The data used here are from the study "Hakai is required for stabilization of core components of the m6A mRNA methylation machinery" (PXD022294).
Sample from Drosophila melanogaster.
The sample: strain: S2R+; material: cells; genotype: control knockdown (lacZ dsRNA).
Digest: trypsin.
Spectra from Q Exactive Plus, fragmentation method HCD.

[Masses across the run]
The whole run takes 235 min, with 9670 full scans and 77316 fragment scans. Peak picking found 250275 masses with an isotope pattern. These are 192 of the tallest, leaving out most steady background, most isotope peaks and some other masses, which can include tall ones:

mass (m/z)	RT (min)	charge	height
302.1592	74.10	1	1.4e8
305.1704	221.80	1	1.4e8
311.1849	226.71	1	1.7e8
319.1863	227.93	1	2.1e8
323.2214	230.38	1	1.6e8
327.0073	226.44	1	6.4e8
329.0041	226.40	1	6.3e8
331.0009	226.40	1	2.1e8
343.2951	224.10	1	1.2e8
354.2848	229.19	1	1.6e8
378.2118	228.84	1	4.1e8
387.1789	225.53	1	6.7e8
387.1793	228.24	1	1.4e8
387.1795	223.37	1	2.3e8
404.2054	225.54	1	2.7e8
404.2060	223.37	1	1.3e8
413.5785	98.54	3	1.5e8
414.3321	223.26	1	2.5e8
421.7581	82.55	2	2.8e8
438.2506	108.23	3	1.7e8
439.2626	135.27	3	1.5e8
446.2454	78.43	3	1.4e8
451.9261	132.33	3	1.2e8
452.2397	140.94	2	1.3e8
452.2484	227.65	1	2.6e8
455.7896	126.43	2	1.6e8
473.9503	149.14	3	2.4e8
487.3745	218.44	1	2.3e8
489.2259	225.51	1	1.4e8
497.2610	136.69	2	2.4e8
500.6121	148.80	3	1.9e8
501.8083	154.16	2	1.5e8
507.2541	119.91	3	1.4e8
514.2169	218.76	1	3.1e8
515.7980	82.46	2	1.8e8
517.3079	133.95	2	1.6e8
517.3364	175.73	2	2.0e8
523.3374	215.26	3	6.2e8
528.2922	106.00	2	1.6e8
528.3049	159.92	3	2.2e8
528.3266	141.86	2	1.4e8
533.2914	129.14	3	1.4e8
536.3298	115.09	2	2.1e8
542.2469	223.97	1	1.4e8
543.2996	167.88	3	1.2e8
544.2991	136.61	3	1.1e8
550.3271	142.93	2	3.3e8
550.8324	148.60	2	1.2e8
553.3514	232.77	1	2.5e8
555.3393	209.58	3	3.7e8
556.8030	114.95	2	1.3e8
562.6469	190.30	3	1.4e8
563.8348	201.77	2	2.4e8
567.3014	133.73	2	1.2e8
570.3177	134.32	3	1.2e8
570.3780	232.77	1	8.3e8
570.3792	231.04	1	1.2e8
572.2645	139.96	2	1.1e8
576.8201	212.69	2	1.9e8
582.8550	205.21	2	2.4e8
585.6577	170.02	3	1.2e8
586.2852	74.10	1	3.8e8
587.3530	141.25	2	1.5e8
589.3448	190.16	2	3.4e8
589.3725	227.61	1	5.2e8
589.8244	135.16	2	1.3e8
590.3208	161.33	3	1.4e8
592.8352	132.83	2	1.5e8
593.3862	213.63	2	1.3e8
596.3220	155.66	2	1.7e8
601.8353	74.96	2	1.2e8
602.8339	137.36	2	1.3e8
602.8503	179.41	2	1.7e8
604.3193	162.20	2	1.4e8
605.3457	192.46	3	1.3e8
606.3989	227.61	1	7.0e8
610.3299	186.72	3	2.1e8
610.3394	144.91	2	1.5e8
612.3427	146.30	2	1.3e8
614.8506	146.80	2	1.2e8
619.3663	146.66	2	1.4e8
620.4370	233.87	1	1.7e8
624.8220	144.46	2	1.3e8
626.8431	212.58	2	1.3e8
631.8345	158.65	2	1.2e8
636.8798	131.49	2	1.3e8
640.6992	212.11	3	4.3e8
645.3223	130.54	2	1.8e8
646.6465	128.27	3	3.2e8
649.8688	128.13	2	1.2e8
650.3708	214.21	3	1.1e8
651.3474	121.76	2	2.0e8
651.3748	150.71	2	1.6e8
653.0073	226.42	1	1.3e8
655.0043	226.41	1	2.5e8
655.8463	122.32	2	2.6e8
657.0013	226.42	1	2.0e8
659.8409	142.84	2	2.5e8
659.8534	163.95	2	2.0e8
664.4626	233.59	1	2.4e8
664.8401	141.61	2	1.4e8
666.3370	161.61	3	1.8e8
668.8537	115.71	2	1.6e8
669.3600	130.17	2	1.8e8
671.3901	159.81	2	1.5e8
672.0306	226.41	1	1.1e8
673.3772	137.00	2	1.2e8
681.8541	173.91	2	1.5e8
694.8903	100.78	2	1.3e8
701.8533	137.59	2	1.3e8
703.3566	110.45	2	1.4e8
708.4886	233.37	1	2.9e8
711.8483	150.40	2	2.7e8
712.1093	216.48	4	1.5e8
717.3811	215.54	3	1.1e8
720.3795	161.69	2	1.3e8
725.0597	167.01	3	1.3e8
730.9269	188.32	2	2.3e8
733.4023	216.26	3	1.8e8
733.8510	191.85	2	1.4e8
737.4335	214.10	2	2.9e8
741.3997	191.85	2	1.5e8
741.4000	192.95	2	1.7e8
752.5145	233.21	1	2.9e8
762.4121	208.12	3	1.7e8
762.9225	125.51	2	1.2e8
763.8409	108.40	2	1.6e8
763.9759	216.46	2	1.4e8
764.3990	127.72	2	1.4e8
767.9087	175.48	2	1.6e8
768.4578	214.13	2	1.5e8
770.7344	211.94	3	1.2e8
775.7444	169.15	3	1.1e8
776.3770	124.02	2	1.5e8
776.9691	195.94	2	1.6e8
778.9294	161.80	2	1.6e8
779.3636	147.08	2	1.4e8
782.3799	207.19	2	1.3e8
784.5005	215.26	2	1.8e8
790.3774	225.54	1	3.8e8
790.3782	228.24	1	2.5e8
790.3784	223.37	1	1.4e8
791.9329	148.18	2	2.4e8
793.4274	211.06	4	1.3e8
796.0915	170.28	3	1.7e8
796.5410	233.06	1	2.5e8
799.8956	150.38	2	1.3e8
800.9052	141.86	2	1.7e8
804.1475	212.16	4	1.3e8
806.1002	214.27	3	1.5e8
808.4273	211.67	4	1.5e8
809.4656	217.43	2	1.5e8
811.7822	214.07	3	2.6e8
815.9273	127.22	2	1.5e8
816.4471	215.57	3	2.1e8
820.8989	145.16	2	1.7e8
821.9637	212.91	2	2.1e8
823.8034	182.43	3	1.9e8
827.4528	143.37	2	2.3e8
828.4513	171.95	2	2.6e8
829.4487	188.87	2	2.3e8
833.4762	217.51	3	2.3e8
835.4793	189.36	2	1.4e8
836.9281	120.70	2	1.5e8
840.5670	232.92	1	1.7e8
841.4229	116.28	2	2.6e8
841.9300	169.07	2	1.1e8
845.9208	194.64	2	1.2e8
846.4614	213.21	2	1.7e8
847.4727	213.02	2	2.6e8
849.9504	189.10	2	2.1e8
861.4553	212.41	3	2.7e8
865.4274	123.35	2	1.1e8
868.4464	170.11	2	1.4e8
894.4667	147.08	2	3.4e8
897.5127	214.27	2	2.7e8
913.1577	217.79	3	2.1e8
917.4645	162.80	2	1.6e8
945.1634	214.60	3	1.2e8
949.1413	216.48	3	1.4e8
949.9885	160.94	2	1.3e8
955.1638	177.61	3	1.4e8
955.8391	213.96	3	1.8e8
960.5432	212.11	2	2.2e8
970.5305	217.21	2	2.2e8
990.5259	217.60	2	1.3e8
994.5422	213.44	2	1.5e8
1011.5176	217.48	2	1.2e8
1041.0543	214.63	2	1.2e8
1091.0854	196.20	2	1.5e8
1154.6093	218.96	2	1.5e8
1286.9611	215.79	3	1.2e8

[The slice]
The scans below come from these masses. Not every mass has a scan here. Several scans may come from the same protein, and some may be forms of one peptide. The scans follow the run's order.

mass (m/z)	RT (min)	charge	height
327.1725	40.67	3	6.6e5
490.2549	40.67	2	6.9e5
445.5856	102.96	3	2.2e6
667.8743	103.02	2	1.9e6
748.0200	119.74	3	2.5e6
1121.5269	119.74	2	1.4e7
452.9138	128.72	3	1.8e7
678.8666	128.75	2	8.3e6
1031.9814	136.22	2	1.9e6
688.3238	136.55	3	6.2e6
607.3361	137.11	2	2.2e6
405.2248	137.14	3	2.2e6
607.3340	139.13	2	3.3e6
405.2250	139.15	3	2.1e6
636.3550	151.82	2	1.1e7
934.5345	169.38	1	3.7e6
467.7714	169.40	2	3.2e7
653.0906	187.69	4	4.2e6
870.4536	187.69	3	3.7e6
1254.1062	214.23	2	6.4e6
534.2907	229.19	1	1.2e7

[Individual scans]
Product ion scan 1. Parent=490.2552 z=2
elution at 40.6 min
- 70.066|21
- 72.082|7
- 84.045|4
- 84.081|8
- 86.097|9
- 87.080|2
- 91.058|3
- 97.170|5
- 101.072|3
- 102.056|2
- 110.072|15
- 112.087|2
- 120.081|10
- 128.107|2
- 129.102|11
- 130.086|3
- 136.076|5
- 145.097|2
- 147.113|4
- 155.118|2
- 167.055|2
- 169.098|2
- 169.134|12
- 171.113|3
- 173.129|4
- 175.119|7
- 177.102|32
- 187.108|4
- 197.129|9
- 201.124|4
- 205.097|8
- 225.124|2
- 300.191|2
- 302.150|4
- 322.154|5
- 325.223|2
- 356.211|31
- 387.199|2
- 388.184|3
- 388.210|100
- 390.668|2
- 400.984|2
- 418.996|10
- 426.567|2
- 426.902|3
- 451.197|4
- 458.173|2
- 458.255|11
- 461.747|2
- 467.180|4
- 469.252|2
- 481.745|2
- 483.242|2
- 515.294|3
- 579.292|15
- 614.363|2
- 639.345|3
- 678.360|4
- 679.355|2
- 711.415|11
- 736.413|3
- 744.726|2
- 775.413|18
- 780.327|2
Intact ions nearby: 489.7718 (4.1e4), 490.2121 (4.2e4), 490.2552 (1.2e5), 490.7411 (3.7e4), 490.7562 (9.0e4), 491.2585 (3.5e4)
Sequences that fit:
* GFPVKEM(ox)R - 99%
Fragment assignments:
70.07: P immonium
72.08: V immonium
84.05: E-H2O immonium
84.08: K-NH3 immonium
102.06: E immonium
112.09: R-NH3 immonium
120.08: F immonium
169.13: int PV-CO
175.12: y1
177.10: a2
197.13: int PV
205.10: b2
302.15: b3
322.15: y2
325.22: int PVK
356.21: y6-CH4SO^2
387.20: y3-CH4SO
388.21: y6^2
451.20: y3
458.26: p-CH4SO^2
461.75: y7^2
481.75: p-NH3^2
515.29: y4-CH4SO
579.29: y4
614.36: y5-CH4SO
678.36: y5
711.42: y6-CH4SO
775.41: y6

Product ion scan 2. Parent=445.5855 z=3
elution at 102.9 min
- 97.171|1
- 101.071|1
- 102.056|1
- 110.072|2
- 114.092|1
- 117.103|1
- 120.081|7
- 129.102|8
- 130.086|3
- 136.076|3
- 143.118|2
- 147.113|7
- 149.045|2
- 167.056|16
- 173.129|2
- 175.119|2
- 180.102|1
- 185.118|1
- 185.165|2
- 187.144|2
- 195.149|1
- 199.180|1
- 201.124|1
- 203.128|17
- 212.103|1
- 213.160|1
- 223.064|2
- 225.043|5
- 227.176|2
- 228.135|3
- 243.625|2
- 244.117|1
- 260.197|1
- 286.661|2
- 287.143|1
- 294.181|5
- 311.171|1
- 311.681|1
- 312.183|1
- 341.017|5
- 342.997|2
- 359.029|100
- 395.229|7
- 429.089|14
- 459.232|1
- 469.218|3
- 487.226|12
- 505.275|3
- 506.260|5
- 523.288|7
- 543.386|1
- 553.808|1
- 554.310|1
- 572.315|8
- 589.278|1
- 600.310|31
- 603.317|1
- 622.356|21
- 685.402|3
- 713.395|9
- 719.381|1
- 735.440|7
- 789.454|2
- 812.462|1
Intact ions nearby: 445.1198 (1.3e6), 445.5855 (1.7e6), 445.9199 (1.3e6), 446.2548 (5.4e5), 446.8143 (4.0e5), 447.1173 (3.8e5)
Sequences that fit:
* NRESLIVQTFK - 99%
Fragment assignments:
101.07: Q immonium
102.06: E immonium
120.08: F immonium
129.10: y1-H2O
130.09: y1-NH3
147.11: y1
244.12: b4^2
294.18: y2
311.68: y5^2
395.23: y3
459.23: a4
469.22: b4-H2O
487.23: b4
505.28: y4-H2O
506.26: y4-NH3
523.29: y4
572.32: a5
600.31: b5
622.36: y5
685.40: a6
713.40: b6
735.44: y6
812.46: b7

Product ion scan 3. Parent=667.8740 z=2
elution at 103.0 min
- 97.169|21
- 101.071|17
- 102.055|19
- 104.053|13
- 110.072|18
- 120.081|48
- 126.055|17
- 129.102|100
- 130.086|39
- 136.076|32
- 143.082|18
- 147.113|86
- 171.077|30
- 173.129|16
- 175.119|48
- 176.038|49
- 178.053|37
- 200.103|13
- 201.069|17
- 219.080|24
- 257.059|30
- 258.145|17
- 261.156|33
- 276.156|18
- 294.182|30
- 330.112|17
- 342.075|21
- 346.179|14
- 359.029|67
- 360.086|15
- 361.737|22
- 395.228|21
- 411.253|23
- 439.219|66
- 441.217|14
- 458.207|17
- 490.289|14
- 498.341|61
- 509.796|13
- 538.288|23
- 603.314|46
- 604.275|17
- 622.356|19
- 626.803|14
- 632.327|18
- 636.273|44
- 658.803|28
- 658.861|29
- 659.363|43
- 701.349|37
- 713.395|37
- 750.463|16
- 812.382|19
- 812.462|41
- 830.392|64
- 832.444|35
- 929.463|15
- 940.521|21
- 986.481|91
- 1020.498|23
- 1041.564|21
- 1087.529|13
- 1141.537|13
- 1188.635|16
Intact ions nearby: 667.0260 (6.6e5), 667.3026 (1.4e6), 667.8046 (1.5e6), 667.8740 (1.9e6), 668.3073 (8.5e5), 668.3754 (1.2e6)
The same neutral mass as scan 2, in a different charge state and at about the same time. Shared peaks include scan 2's b6, b7, y1, y2, y3 and y5.
Sequences that fit:
* NRESLIVQTFK - 99%
Fragment assignments:
101.07: Q immonium
102.06: E immonium
120.08: F immonium
129.10: y1-H2O
130.09: y1-NH3
147.11: y1
294.18: y2
395.23: y3
622.36: y5
659.36: p-NH3^2
713.40: b6
812.46: b7
940.52: b8
1041.56: b9
1188.64: b10

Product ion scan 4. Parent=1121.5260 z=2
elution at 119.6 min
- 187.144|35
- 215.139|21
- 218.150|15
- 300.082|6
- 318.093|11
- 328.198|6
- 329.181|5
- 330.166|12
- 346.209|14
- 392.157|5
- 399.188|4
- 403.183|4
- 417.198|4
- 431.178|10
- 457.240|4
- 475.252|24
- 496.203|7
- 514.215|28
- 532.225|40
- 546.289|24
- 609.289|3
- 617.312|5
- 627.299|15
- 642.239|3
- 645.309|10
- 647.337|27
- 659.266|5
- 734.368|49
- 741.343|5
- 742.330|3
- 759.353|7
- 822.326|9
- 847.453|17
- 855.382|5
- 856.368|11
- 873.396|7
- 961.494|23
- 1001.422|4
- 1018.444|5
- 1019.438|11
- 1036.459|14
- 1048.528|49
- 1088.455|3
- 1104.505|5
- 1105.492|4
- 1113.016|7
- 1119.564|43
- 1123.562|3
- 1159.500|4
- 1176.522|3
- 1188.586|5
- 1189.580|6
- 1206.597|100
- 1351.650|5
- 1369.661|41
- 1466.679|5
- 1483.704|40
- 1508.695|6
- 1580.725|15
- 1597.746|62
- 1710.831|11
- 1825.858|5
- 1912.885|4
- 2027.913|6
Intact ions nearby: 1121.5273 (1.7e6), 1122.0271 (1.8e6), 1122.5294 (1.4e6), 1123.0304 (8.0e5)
Sequences that fit:
* TIDSDINNYSASNLSTAEQAK - 99%
Fragment assignments:
187.14: a2
215.14: b2
218.15: y2
300.08: int DSD-H2O
318.09: int DSD
328.20: y3-H2O
329.18: y3-NH3
330.17: b3
346.21: y3
392.16: int NNY
399.19: b4-H2O
417.20: b4
431.18: int IDSD
457.24: y4-H2O
475.25: y4
514.22: b5-H2O
532.23: b5
546.29: y5
617.31: a6
627.30: b6-H2O
645.31: b6
647.34: y6
734.37: y7
741.34: b7-H2O
742.33: b7-NH3
759.35: b7
847.45: y8
855.38: b8-H2O
856.37: b8-NH3
873.40: b8
961.49: y9
1018.44: b9-H2O
1019.44: b9-NH3
1036.46: b9
1048.53: y10
1113.02: p-NH3^2
1119.56: y11
1176.52: b11-H2O
1188.59: y12-H2O
1189.58: y12-NH3
1206.60: y12
1351.65: y13-H2O
1369.66: y13
1466.68: y14-NH3
1483.70: y14
1508.70: b14
1580.73: y15-NH3
1597.75: y15
1710.83: y16
1825.86: y17
1912.89: y18
2027.91: y19

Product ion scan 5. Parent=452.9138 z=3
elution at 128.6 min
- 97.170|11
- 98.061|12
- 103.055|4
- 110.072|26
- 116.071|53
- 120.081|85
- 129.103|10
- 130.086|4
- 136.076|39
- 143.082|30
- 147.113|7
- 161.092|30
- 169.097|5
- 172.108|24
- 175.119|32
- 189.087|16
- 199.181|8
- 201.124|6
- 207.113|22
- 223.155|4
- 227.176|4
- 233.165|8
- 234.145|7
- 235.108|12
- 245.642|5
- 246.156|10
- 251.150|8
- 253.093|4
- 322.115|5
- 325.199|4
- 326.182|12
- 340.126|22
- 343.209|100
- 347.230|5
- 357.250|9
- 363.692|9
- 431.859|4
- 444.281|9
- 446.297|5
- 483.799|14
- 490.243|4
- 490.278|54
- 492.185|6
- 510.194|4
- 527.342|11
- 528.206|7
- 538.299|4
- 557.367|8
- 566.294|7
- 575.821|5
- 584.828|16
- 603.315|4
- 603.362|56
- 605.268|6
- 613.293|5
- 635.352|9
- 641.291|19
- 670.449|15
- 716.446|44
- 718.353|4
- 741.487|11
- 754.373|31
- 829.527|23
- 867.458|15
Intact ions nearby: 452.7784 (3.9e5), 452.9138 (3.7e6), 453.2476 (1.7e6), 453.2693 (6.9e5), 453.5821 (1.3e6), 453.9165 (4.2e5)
Sequences that fit:
* STSDHLLLFPAR - 99%
Fragment assignments:
110.07: H immonium
120.08: F immonium
161.09: a2
169.10: int PA
172.11: y3^2
175.12: y1
189.09: b2
199.18: int LL-CO
223.16: int HL-CO
227.18: int LL
245.64: y4^2
246.16: y2
251.15: int HL
253.09: int DH
322.12: int SDH-H2O
325.20: y3-H2O
326.18: y3-NH3
340.13: int SDH
343.21: y3
483.80: y8^2
490.28: y4
510.19: b5-H2O
528.21: b5
575.82: y10-H2O^2
584.83: y10^2
603.36: y5
613.29: a6
635.35: y11^2
641.29: b6
716.45: y6
754.37: b7
829.53: y7
867.46: b8

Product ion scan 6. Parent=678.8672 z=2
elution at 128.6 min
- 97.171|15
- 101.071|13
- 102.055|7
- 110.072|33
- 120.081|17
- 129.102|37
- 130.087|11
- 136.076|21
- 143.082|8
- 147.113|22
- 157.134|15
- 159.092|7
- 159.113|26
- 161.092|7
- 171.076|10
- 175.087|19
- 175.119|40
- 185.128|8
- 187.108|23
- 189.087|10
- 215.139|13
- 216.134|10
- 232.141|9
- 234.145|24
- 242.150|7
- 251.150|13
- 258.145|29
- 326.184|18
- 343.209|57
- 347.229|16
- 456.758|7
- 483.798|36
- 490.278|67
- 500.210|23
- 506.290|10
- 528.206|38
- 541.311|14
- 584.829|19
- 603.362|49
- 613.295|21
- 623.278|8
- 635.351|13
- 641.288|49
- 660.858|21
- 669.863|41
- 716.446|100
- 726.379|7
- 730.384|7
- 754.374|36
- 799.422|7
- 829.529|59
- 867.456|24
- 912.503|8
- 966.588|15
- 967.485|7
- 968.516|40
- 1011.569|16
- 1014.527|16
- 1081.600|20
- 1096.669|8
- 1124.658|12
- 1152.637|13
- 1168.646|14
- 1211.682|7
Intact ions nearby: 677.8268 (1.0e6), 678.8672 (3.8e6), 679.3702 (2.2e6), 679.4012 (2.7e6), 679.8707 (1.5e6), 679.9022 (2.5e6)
The same neutral mass as scan 5, in a different charge state and at about the same time. Recurring here: scan 5's y3, y4, y5, y6, y7, y8^2, y10^2 and y11^2.
Sequences that fit:
* STSDHLLLFPAR - 99%
Fragment assignments:
110.07: H immonium
120.08: F immonium
161.09: a2
171.08: b2-H2O
175.12: y1
189.09: b2
251.15: int HL
326.18: y3-NH3
343.21: y3
483.80: y8^2
490.28: y4
500.21: a5
528.21: b5
541.31: y9^2
584.83: y10^2
603.36: y5
613.30: a6
623.28: b6-H2O
635.35: y11^2
641.29: b6
669.86: p-H2O^2
716.45: y6
726.38: a7
754.37: b7
829.53: y7
867.46: b8
966.59: y8
1014.53: b9
1168.65: y10

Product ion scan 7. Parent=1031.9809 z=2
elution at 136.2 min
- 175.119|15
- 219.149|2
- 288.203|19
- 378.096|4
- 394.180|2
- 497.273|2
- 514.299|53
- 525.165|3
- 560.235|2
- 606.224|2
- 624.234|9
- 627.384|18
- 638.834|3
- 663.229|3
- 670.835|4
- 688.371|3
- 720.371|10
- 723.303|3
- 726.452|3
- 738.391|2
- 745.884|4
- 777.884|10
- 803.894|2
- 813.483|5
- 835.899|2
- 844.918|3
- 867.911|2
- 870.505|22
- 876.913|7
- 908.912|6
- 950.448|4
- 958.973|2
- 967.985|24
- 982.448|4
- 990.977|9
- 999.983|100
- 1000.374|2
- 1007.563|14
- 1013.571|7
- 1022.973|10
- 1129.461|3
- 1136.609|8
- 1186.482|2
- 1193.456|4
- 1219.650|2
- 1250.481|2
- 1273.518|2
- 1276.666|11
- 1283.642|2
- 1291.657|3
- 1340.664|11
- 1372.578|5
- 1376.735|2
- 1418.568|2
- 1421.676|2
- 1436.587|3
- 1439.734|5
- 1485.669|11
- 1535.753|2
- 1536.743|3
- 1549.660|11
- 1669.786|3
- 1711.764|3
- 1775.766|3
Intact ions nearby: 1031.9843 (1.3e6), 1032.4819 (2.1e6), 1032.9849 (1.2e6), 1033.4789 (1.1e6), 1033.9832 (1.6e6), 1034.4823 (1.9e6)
Sequences that fit:
* VFM(ox)DDVGM(ox)EHGSVLPELR - 99%
Fragment assignments:
175.12: y1
219.15: a2
288.20: y2
378.10: int M(ox)DD
394.18: b3
497.27: y4-NH3
514.30: y4
525.17: int FM(ox)DD
560.24: b5-CH4SO
606.22: b5-H2O
624.23: b5
627.38: y5
638.83: y12-CH4SO^2
670.84: y12^2
688.37: y13-CH4SO^2
720.37: y13^2
723.30: b6
726.45: y6
745.88: y14-CH4SO^2
777.88: y14^2
813.48: y7
870.51: y8
876.91: y16-CH4SO^2
908.91: y16^2
950.45: y17-CH4SO^2
982.45: y17^2
999.98: p-CH4SO^2
1007.56: y9
1022.97: p-H2O^2
1129.46: b10-CH4SO
1136.61: y10
1186.48: b11-CH4SO
1193.46: b10
1219.65: y11-CH4SO
1250.48: b11
1273.52: b12-CH4SO
1276.67: y12-CH4SO
1283.64: y11
1340.66: y12
1372.58: b13-CH4SO
1418.57: b13-H2O
1436.59: b13
1439.73: y13
1485.67: b14-CH4SO
1536.74: y14-H2O
1549.66: b14
1669.79: y15
1711.76: b16-CH4SO
1775.77: b16

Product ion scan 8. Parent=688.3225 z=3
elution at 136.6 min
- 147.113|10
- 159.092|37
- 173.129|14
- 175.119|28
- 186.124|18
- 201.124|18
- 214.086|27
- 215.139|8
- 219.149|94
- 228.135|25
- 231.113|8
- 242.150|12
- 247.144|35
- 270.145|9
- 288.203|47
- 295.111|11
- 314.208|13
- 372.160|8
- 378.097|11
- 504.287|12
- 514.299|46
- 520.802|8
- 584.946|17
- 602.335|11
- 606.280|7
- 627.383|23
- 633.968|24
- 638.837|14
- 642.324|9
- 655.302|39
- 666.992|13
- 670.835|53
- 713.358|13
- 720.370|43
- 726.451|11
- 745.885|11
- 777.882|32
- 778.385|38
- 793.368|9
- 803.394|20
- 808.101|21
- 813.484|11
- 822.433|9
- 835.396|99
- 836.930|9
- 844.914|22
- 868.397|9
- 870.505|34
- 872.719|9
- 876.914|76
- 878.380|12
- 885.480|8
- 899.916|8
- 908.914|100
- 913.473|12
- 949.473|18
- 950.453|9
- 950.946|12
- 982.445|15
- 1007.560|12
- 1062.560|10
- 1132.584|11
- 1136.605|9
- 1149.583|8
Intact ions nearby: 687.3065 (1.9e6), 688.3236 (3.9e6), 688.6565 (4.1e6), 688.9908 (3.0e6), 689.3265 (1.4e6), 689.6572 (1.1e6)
Same neutral mass as scan 7, in a different charge state and at about the same time. Shared peaks include scan 7's y8, y9, y10, y12^2, y13^2, y14^2, y16^2 and y17^2.
Sequences that fit:
* VFM(ox)DDVGM(ox)EHGSVLPELR - 99%
Fragment assignments:
175.12: y1
219.15: a2
247.14: b2
288.20: y2
295.11: int FM(ox)
378.10: int M(ox)DD
504.29: y9^2
514.30: y4
606.28: y16^3
627.38: y5
638.84: y12-CH4SO^2
642.32: y11^2
655.30: y17^3
666.99: p-CH4SO^3
670.84: y12^2
720.37: y13^2
726.45: y6
745.89: y14-CH4SO^2
777.88: y14^2
778.39: y14^2 M+1
803.39: y15-CH4SO^2
813.48: y7
835.40: y15^2
870.51: y8
876.91: y16-CH4SO^2
899.92: y16-H2O^2
908.91: y16^2
950.45: y17-CH4SO^2
982.45: y17^2
1007.56: y9
1136.61: y10

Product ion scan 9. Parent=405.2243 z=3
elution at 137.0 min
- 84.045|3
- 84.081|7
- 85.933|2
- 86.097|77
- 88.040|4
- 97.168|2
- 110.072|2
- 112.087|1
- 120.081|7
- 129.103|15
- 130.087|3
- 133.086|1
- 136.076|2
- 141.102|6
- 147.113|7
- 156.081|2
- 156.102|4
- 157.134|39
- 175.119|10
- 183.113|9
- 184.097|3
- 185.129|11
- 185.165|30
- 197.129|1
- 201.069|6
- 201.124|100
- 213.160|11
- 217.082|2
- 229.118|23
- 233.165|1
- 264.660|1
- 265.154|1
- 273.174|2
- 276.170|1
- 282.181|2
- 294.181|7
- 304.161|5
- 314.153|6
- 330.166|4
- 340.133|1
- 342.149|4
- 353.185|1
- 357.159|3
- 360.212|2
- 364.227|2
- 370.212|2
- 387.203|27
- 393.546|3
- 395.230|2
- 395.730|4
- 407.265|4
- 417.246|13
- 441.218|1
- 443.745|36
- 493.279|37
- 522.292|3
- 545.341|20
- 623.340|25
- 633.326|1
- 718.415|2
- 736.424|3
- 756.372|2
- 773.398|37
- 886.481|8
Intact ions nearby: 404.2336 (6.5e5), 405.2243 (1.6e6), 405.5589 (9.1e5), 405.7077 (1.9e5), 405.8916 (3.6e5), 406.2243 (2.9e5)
Sequences that fit:
* DLVLC(nem)KLER - 99%
Fragment assignments:
84.05: E-H2O immonium
84.08: K-NH3 immonium
86.10: L/I immonium
88.04: a1
112.09: R-NH3 immonium
175.12: y1
185.17: int LV-CO
201.12: a2
213.16: int LV
229.12: b2
264.66: y4-NH3^2
273.17: y4^2
304.16: y2
314.15: int LC(nem)-CO
342.15: int LC(nem)
357.16: int C(nem)K
387.20: y5^2
417.25: y3
441.22: int VLC(nem)
443.75: y6^2
493.28: y7^2
545.34: y4
756.37: y5-NH3
773.40: y5
886.48: y6

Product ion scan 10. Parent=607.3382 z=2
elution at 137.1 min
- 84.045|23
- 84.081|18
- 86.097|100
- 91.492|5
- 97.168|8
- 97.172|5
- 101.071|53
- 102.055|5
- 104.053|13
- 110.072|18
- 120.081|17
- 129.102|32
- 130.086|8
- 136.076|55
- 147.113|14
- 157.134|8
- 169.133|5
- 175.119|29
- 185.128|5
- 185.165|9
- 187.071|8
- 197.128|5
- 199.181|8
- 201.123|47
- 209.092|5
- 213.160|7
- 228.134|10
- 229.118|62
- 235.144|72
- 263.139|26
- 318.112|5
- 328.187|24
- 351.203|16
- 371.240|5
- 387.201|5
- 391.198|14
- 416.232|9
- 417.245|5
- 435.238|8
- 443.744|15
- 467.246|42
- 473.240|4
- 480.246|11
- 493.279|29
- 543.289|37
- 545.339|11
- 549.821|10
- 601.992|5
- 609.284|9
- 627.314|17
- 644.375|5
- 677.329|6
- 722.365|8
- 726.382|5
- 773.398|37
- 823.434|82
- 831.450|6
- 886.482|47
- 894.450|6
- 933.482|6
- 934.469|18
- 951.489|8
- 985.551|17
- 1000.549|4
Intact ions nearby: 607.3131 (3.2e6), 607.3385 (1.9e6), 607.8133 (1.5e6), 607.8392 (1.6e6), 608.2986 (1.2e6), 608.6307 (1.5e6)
Same neutral mass as scan 9, in a different charge state and at about the same time. Recurring here: scan 9's y1, y3, y4, y5, y5^2, y6, y6^2 and y7^2.
Sequences that fit:
* DLVLC(nem)KLER - 90%
Fragment assignments:
84.05: E-H2O immonium
84.08: K-NH3 immonium
86.10: L/I immonium
102.06: E immonium
175.12: y1
201.12: a2
229.12: b2
328.19: b3
387.20: y5^2
417.25: y3
443.74: y6^2
493.28: y7^2
545.34: y4
549.82: y8^2
773.40: y5
886.48: y6
985.55: y7
Looks chimeric with: YVQPVFEGFK [z=2] - y1 147.11, b2 263.14, y3 351.20, b3 391.20, y4 480.25, y5 627.31, y6 726.38, y7 823.43, y8 951.49

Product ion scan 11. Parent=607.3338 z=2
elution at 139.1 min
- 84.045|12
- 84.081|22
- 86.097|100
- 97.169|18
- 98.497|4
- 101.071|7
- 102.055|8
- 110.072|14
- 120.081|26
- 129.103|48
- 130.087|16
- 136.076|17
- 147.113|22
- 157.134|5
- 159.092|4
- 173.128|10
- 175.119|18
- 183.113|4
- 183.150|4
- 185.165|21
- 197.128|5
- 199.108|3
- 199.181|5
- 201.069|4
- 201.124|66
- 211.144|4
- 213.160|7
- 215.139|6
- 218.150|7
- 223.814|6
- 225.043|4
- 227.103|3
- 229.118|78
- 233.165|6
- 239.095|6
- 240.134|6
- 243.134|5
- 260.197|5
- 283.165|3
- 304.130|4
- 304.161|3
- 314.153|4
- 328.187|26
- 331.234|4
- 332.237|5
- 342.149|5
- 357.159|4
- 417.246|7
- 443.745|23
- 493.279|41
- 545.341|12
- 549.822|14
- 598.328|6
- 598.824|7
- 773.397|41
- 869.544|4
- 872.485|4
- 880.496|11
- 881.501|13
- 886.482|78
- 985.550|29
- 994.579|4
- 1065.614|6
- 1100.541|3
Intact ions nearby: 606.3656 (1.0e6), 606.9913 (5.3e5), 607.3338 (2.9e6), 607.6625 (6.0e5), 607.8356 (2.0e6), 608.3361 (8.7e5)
Same neutral mass as scan 9, in a different charge state, but 2 min later. The peaks in common include scan 9's y1, y2, y3, y4, y5, y6, y6^2 and y7^2.
Sequences that fit:
* DLVLC(nem)KLER - 99%
Fragment assignments:
84.05: E-H2O immonium
84.08: K-NH3 immonium
86.10: L/I immonium
102.06: E immonium
175.12: y1
185.17: int LV-CO
201.12: a2
213.16: int LV
215.14: int LE-CO
229.12: b2
243.13: int LE
304.16: y2
314.15: int LC(nem)-CO
328.19: b3
342.15: int LC(nem)
357.16: int C(nem)K
417.25: y3
443.75: y6^2
493.28: y7^2
545.34: y4
549.82: y8^2
598.33: p-H2O^2
598.82: p-NH3^2
773.40: y5
886.48: y6
985.55: y7

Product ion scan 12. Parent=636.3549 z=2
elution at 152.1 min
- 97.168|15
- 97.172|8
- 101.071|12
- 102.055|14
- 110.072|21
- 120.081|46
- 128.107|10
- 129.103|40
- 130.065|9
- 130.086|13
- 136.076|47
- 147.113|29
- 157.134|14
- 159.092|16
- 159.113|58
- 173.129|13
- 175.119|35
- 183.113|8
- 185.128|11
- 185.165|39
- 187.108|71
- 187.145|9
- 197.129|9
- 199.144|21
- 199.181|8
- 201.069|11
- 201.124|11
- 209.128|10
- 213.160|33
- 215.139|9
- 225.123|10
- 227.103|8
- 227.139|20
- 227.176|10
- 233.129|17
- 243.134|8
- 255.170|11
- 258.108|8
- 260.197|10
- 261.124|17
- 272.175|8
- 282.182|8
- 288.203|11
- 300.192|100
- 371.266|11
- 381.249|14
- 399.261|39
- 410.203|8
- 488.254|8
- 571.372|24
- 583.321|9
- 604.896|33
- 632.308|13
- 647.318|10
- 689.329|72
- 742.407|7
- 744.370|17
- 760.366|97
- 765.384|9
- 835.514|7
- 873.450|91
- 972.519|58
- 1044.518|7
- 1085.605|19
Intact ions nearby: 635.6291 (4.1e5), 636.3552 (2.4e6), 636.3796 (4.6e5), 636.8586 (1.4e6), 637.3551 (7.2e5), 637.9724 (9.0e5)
Sequences that fit:
* SVIVLAGGSC(nem)LK - 99%
Fragment assignments:
129.10: y1-H2O
130.09: y1-NH3
147.11: y1
157.13: int LA-CO
159.11: a2
185.13: int LA
185.17: int VI-CO
187.11: b2
213.16: int VI
260.20: y2
282.18: b3-H2O
300.19: b3
371.27: a4
381.25: b4-H2O
399.26: b4
488.25: y3
632.31: y5
689.33: y6
760.37: y7
873.45: y8
972.52: y9
1085.61: y10

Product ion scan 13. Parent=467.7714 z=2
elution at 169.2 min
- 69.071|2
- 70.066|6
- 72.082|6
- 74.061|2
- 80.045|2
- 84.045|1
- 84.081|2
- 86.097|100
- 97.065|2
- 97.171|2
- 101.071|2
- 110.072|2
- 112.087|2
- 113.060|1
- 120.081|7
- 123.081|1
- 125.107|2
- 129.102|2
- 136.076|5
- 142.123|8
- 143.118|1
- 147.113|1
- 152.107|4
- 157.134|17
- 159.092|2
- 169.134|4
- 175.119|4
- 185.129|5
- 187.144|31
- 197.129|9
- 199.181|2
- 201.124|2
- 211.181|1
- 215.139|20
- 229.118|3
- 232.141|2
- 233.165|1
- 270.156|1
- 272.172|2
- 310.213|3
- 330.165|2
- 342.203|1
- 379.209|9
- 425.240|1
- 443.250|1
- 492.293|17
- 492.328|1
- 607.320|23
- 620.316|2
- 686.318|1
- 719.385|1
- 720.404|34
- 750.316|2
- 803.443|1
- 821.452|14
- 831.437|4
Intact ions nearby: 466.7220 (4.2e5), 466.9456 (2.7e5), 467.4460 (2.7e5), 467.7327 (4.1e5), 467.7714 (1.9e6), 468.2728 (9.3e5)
Sequences that fit:
* LTLDLFGR - 99%
Fragment assignments:
74.06: T immonium
86.10: L/I immonium
112.09: R-NH3 immonium
120.08: F immonium
175.12: y1
187.14: a2
197.13: b2-H2O
201.12: int LD-CO
215.14: b2
229.12: int LD
232.14: y2
310.21: b3-H2O
330.17: int TLD
342.20: int LDL
379.21: y3
425.24: b4-H2O
443.25: b4
492.29: y4
607.32: y5
720.40: y6
803.44: y7-H2O
821.45: y7

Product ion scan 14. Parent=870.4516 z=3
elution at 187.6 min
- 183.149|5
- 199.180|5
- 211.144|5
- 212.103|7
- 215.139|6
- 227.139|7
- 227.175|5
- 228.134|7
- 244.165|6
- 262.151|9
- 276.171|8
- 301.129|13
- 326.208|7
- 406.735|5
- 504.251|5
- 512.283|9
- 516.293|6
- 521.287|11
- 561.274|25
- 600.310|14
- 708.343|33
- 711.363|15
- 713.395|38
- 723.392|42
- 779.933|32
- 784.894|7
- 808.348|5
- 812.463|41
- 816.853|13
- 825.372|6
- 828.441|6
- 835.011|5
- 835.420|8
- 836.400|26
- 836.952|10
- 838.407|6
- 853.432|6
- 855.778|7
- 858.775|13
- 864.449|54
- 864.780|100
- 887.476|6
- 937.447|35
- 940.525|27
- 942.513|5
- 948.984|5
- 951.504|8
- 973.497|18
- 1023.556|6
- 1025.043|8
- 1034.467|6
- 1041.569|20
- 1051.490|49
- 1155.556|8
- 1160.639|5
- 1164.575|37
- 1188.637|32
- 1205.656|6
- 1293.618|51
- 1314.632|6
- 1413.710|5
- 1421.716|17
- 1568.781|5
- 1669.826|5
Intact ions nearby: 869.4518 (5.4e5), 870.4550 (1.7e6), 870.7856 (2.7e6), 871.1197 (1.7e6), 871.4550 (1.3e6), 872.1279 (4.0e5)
Relative to scan 2, the neutral mass is about 1274.60 Da heavier. The peaks in common include that scan's b5, b6 and b7. Shifted by that mass, divided by the ion's charge: scan 2's y1 to 1421.72 (y12 here), y2 to 1568.78 (y13 here), y3 to 1669.83 (y14 here), y5^2 to 948.98 (y16^2 here).
Sequences that fit:
* NRESLIVQTFKELNTQFGNQSR - 99%
Fragment assignments:
199.18: int LI-CO
227.18: int LI
228.13: int VQ
262.15: y2
276.17: int FK
406.74: b7^2
504.25: y4
512.28: b9-H2O^2
521.29: b9^2
561.27: y5
600.31: b5
708.34: y6
711.36: y12^2
713.40: b6
723.39: b12^2
779.93: b13^2
784.89: y13^2
812.46: b7
828.44: b14-NH3^2
835.42: y14^2
836.40: y7
836.95: b14^2
864.45: p-H2O^3
864.78: p-NH3^3
887.48: b15^2
937.45: y8
940.53: b8
948.98: y16^2
951.50: b16^2
1023.56: b9-H2O
1025.04: b17^2
1034.47: y9-NH3
1041.57: b9
1051.49: y9
1160.64: a10
1164.58: y10
1188.64: b10
1293.62: y11
1421.72: y12
1568.78: y13
1669.83: y14

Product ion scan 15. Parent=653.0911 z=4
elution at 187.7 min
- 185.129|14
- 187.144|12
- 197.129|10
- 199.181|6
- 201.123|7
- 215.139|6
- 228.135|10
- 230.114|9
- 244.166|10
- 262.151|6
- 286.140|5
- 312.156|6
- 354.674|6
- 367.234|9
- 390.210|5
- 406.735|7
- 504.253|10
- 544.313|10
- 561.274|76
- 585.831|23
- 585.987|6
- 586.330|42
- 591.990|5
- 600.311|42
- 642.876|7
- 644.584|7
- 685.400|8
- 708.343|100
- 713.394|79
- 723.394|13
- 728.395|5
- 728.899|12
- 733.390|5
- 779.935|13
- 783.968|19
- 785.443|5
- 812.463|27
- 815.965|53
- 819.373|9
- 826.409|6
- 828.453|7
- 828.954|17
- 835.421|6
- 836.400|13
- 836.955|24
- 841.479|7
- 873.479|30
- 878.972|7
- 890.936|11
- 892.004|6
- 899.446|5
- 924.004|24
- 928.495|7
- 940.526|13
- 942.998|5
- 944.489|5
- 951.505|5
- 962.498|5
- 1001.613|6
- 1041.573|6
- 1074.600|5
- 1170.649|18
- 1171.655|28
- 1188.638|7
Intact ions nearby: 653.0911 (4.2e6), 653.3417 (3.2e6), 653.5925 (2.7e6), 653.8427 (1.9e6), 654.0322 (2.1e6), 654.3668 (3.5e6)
The same neutral mass as scan 14, in a different charge state and at about the same time. Recurring here: that scan's b14^2, b16^2, y2, y4, y5, y6, y7 and y14^2.
Sequences that fit:
* NRESLIVQTFKELNTQFGNQSR - 99%
Fragment assignments:
201.12: int SL
228.14: int VQ
230.11: int QT
262.15: y2
354.67: y6^2
390.21: y3
406.74: b7^2
504.25: y4
561.27: y5
591.99: b15^3
600.31: b5
685.40: a6
708.34: y6
713.39: b6
723.39: b12^2
779.94: b13^2
812.46: b7
819.37: y7-NH3
826.41: y14-H2O^2
835.42: y14^2
836.40: y7
836.96: b14^2
878.97: b15-NH3^2
890.94: y15-NH3^2
899.45: y15^2
940.53: b8
943.00: b16-NH3^2
951.51: b16^2
1041.57: b9
1188.64: b10

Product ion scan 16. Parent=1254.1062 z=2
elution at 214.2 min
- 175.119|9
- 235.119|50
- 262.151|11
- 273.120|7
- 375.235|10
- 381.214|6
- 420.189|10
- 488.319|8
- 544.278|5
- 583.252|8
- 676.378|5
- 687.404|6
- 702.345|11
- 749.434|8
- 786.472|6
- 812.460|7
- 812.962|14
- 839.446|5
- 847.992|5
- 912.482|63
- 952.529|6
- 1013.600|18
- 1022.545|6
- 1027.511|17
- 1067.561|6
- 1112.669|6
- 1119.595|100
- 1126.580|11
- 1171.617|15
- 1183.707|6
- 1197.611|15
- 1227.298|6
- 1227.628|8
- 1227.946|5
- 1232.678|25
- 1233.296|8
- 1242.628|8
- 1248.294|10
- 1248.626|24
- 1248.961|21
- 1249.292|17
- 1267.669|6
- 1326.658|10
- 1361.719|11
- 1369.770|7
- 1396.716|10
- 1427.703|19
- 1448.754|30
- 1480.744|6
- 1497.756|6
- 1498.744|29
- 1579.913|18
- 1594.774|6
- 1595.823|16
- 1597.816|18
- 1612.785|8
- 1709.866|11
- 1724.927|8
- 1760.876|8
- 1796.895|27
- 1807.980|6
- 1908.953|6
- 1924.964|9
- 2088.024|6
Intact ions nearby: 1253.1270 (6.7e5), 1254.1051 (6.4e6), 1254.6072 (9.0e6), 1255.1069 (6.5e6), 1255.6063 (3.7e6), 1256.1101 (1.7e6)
Sequences that fit:
* GSQFYQSNFSELPSWNFLLSR - 99%
Fragment assignments:
175.12: y1
262.15: y2
273.12: b3
375.24: y3
420.19: b4
488.32: y4
583.25: b5
749.43: y6
1022.55: y8
1119.60: y9
1232.68: y10
1361.72: y11
1448.75: y12
1595.82: y13
1709.87: y14
1796.90: y15
1924.96: y16
2088.02: y17
Looks chimeric with: IC(nem)SGNTC(nem)PLDAAVGGIVAQEVLK [z=2] - y6 687.40, y7 786.47, y10 1013.60, y11 1112.67, y12 1183.71, y14 1369.77, y16 1579.91

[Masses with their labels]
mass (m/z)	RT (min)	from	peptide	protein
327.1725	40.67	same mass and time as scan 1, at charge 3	GFPVKEM(ox)R	hyd
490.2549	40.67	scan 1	GFPVKEM(ox)R	hyd
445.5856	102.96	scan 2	NRESLIVQTFK	hyd
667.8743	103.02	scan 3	NRESLIVQTFK	hyd
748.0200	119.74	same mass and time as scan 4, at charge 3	TIDSDINNYSASNLSTAEQAK	hyd
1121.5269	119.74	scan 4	TIDSDINNYSASNLSTAEQAK	hyd
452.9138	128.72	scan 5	STSDHLLLFPAR	hyd
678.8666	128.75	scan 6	STSDHLLLFPAR	hyd
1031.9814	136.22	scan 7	VFM(ox)DDVGM(ox)EHGSVLPELR	hyd
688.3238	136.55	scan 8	VFM(ox)DDVGM(ox)EHGSVLPELR	hyd
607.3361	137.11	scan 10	DLVLC(nem)KLER	hyd
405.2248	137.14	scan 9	DLVLC(nem)KLER	hyd
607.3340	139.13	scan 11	DLVLC(nem)KLER	hyd
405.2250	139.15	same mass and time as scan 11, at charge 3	DLVLC(nem)KLER	hyd
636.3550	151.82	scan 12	SVIVLAGGSC(nem)LK	hyd
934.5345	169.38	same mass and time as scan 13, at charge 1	LTLDLFGR	hyd
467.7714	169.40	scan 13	LTLDLFGR	hyd
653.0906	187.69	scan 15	NRESLIVQTFKELNTQFGNQSR	hyd
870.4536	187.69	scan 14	NRESLIVQTFKELNTQFGNQSR	hyd
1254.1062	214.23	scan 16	GSQFYQSNFSELPSWNFLLSR	hyd
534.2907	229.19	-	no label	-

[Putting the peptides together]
- Scans 1, 2, 3, 4, 5, 6, 7, 8, 9, 10, 11, 12, 13, 14, 15 and 16: 10 peptides of E3 ubiquitin-protein ligase hyd (hyd, P51592). These scans cover residues 2218-2250, 2258-2290, 2293-2326 and 2341-2371 of its 2885 residues.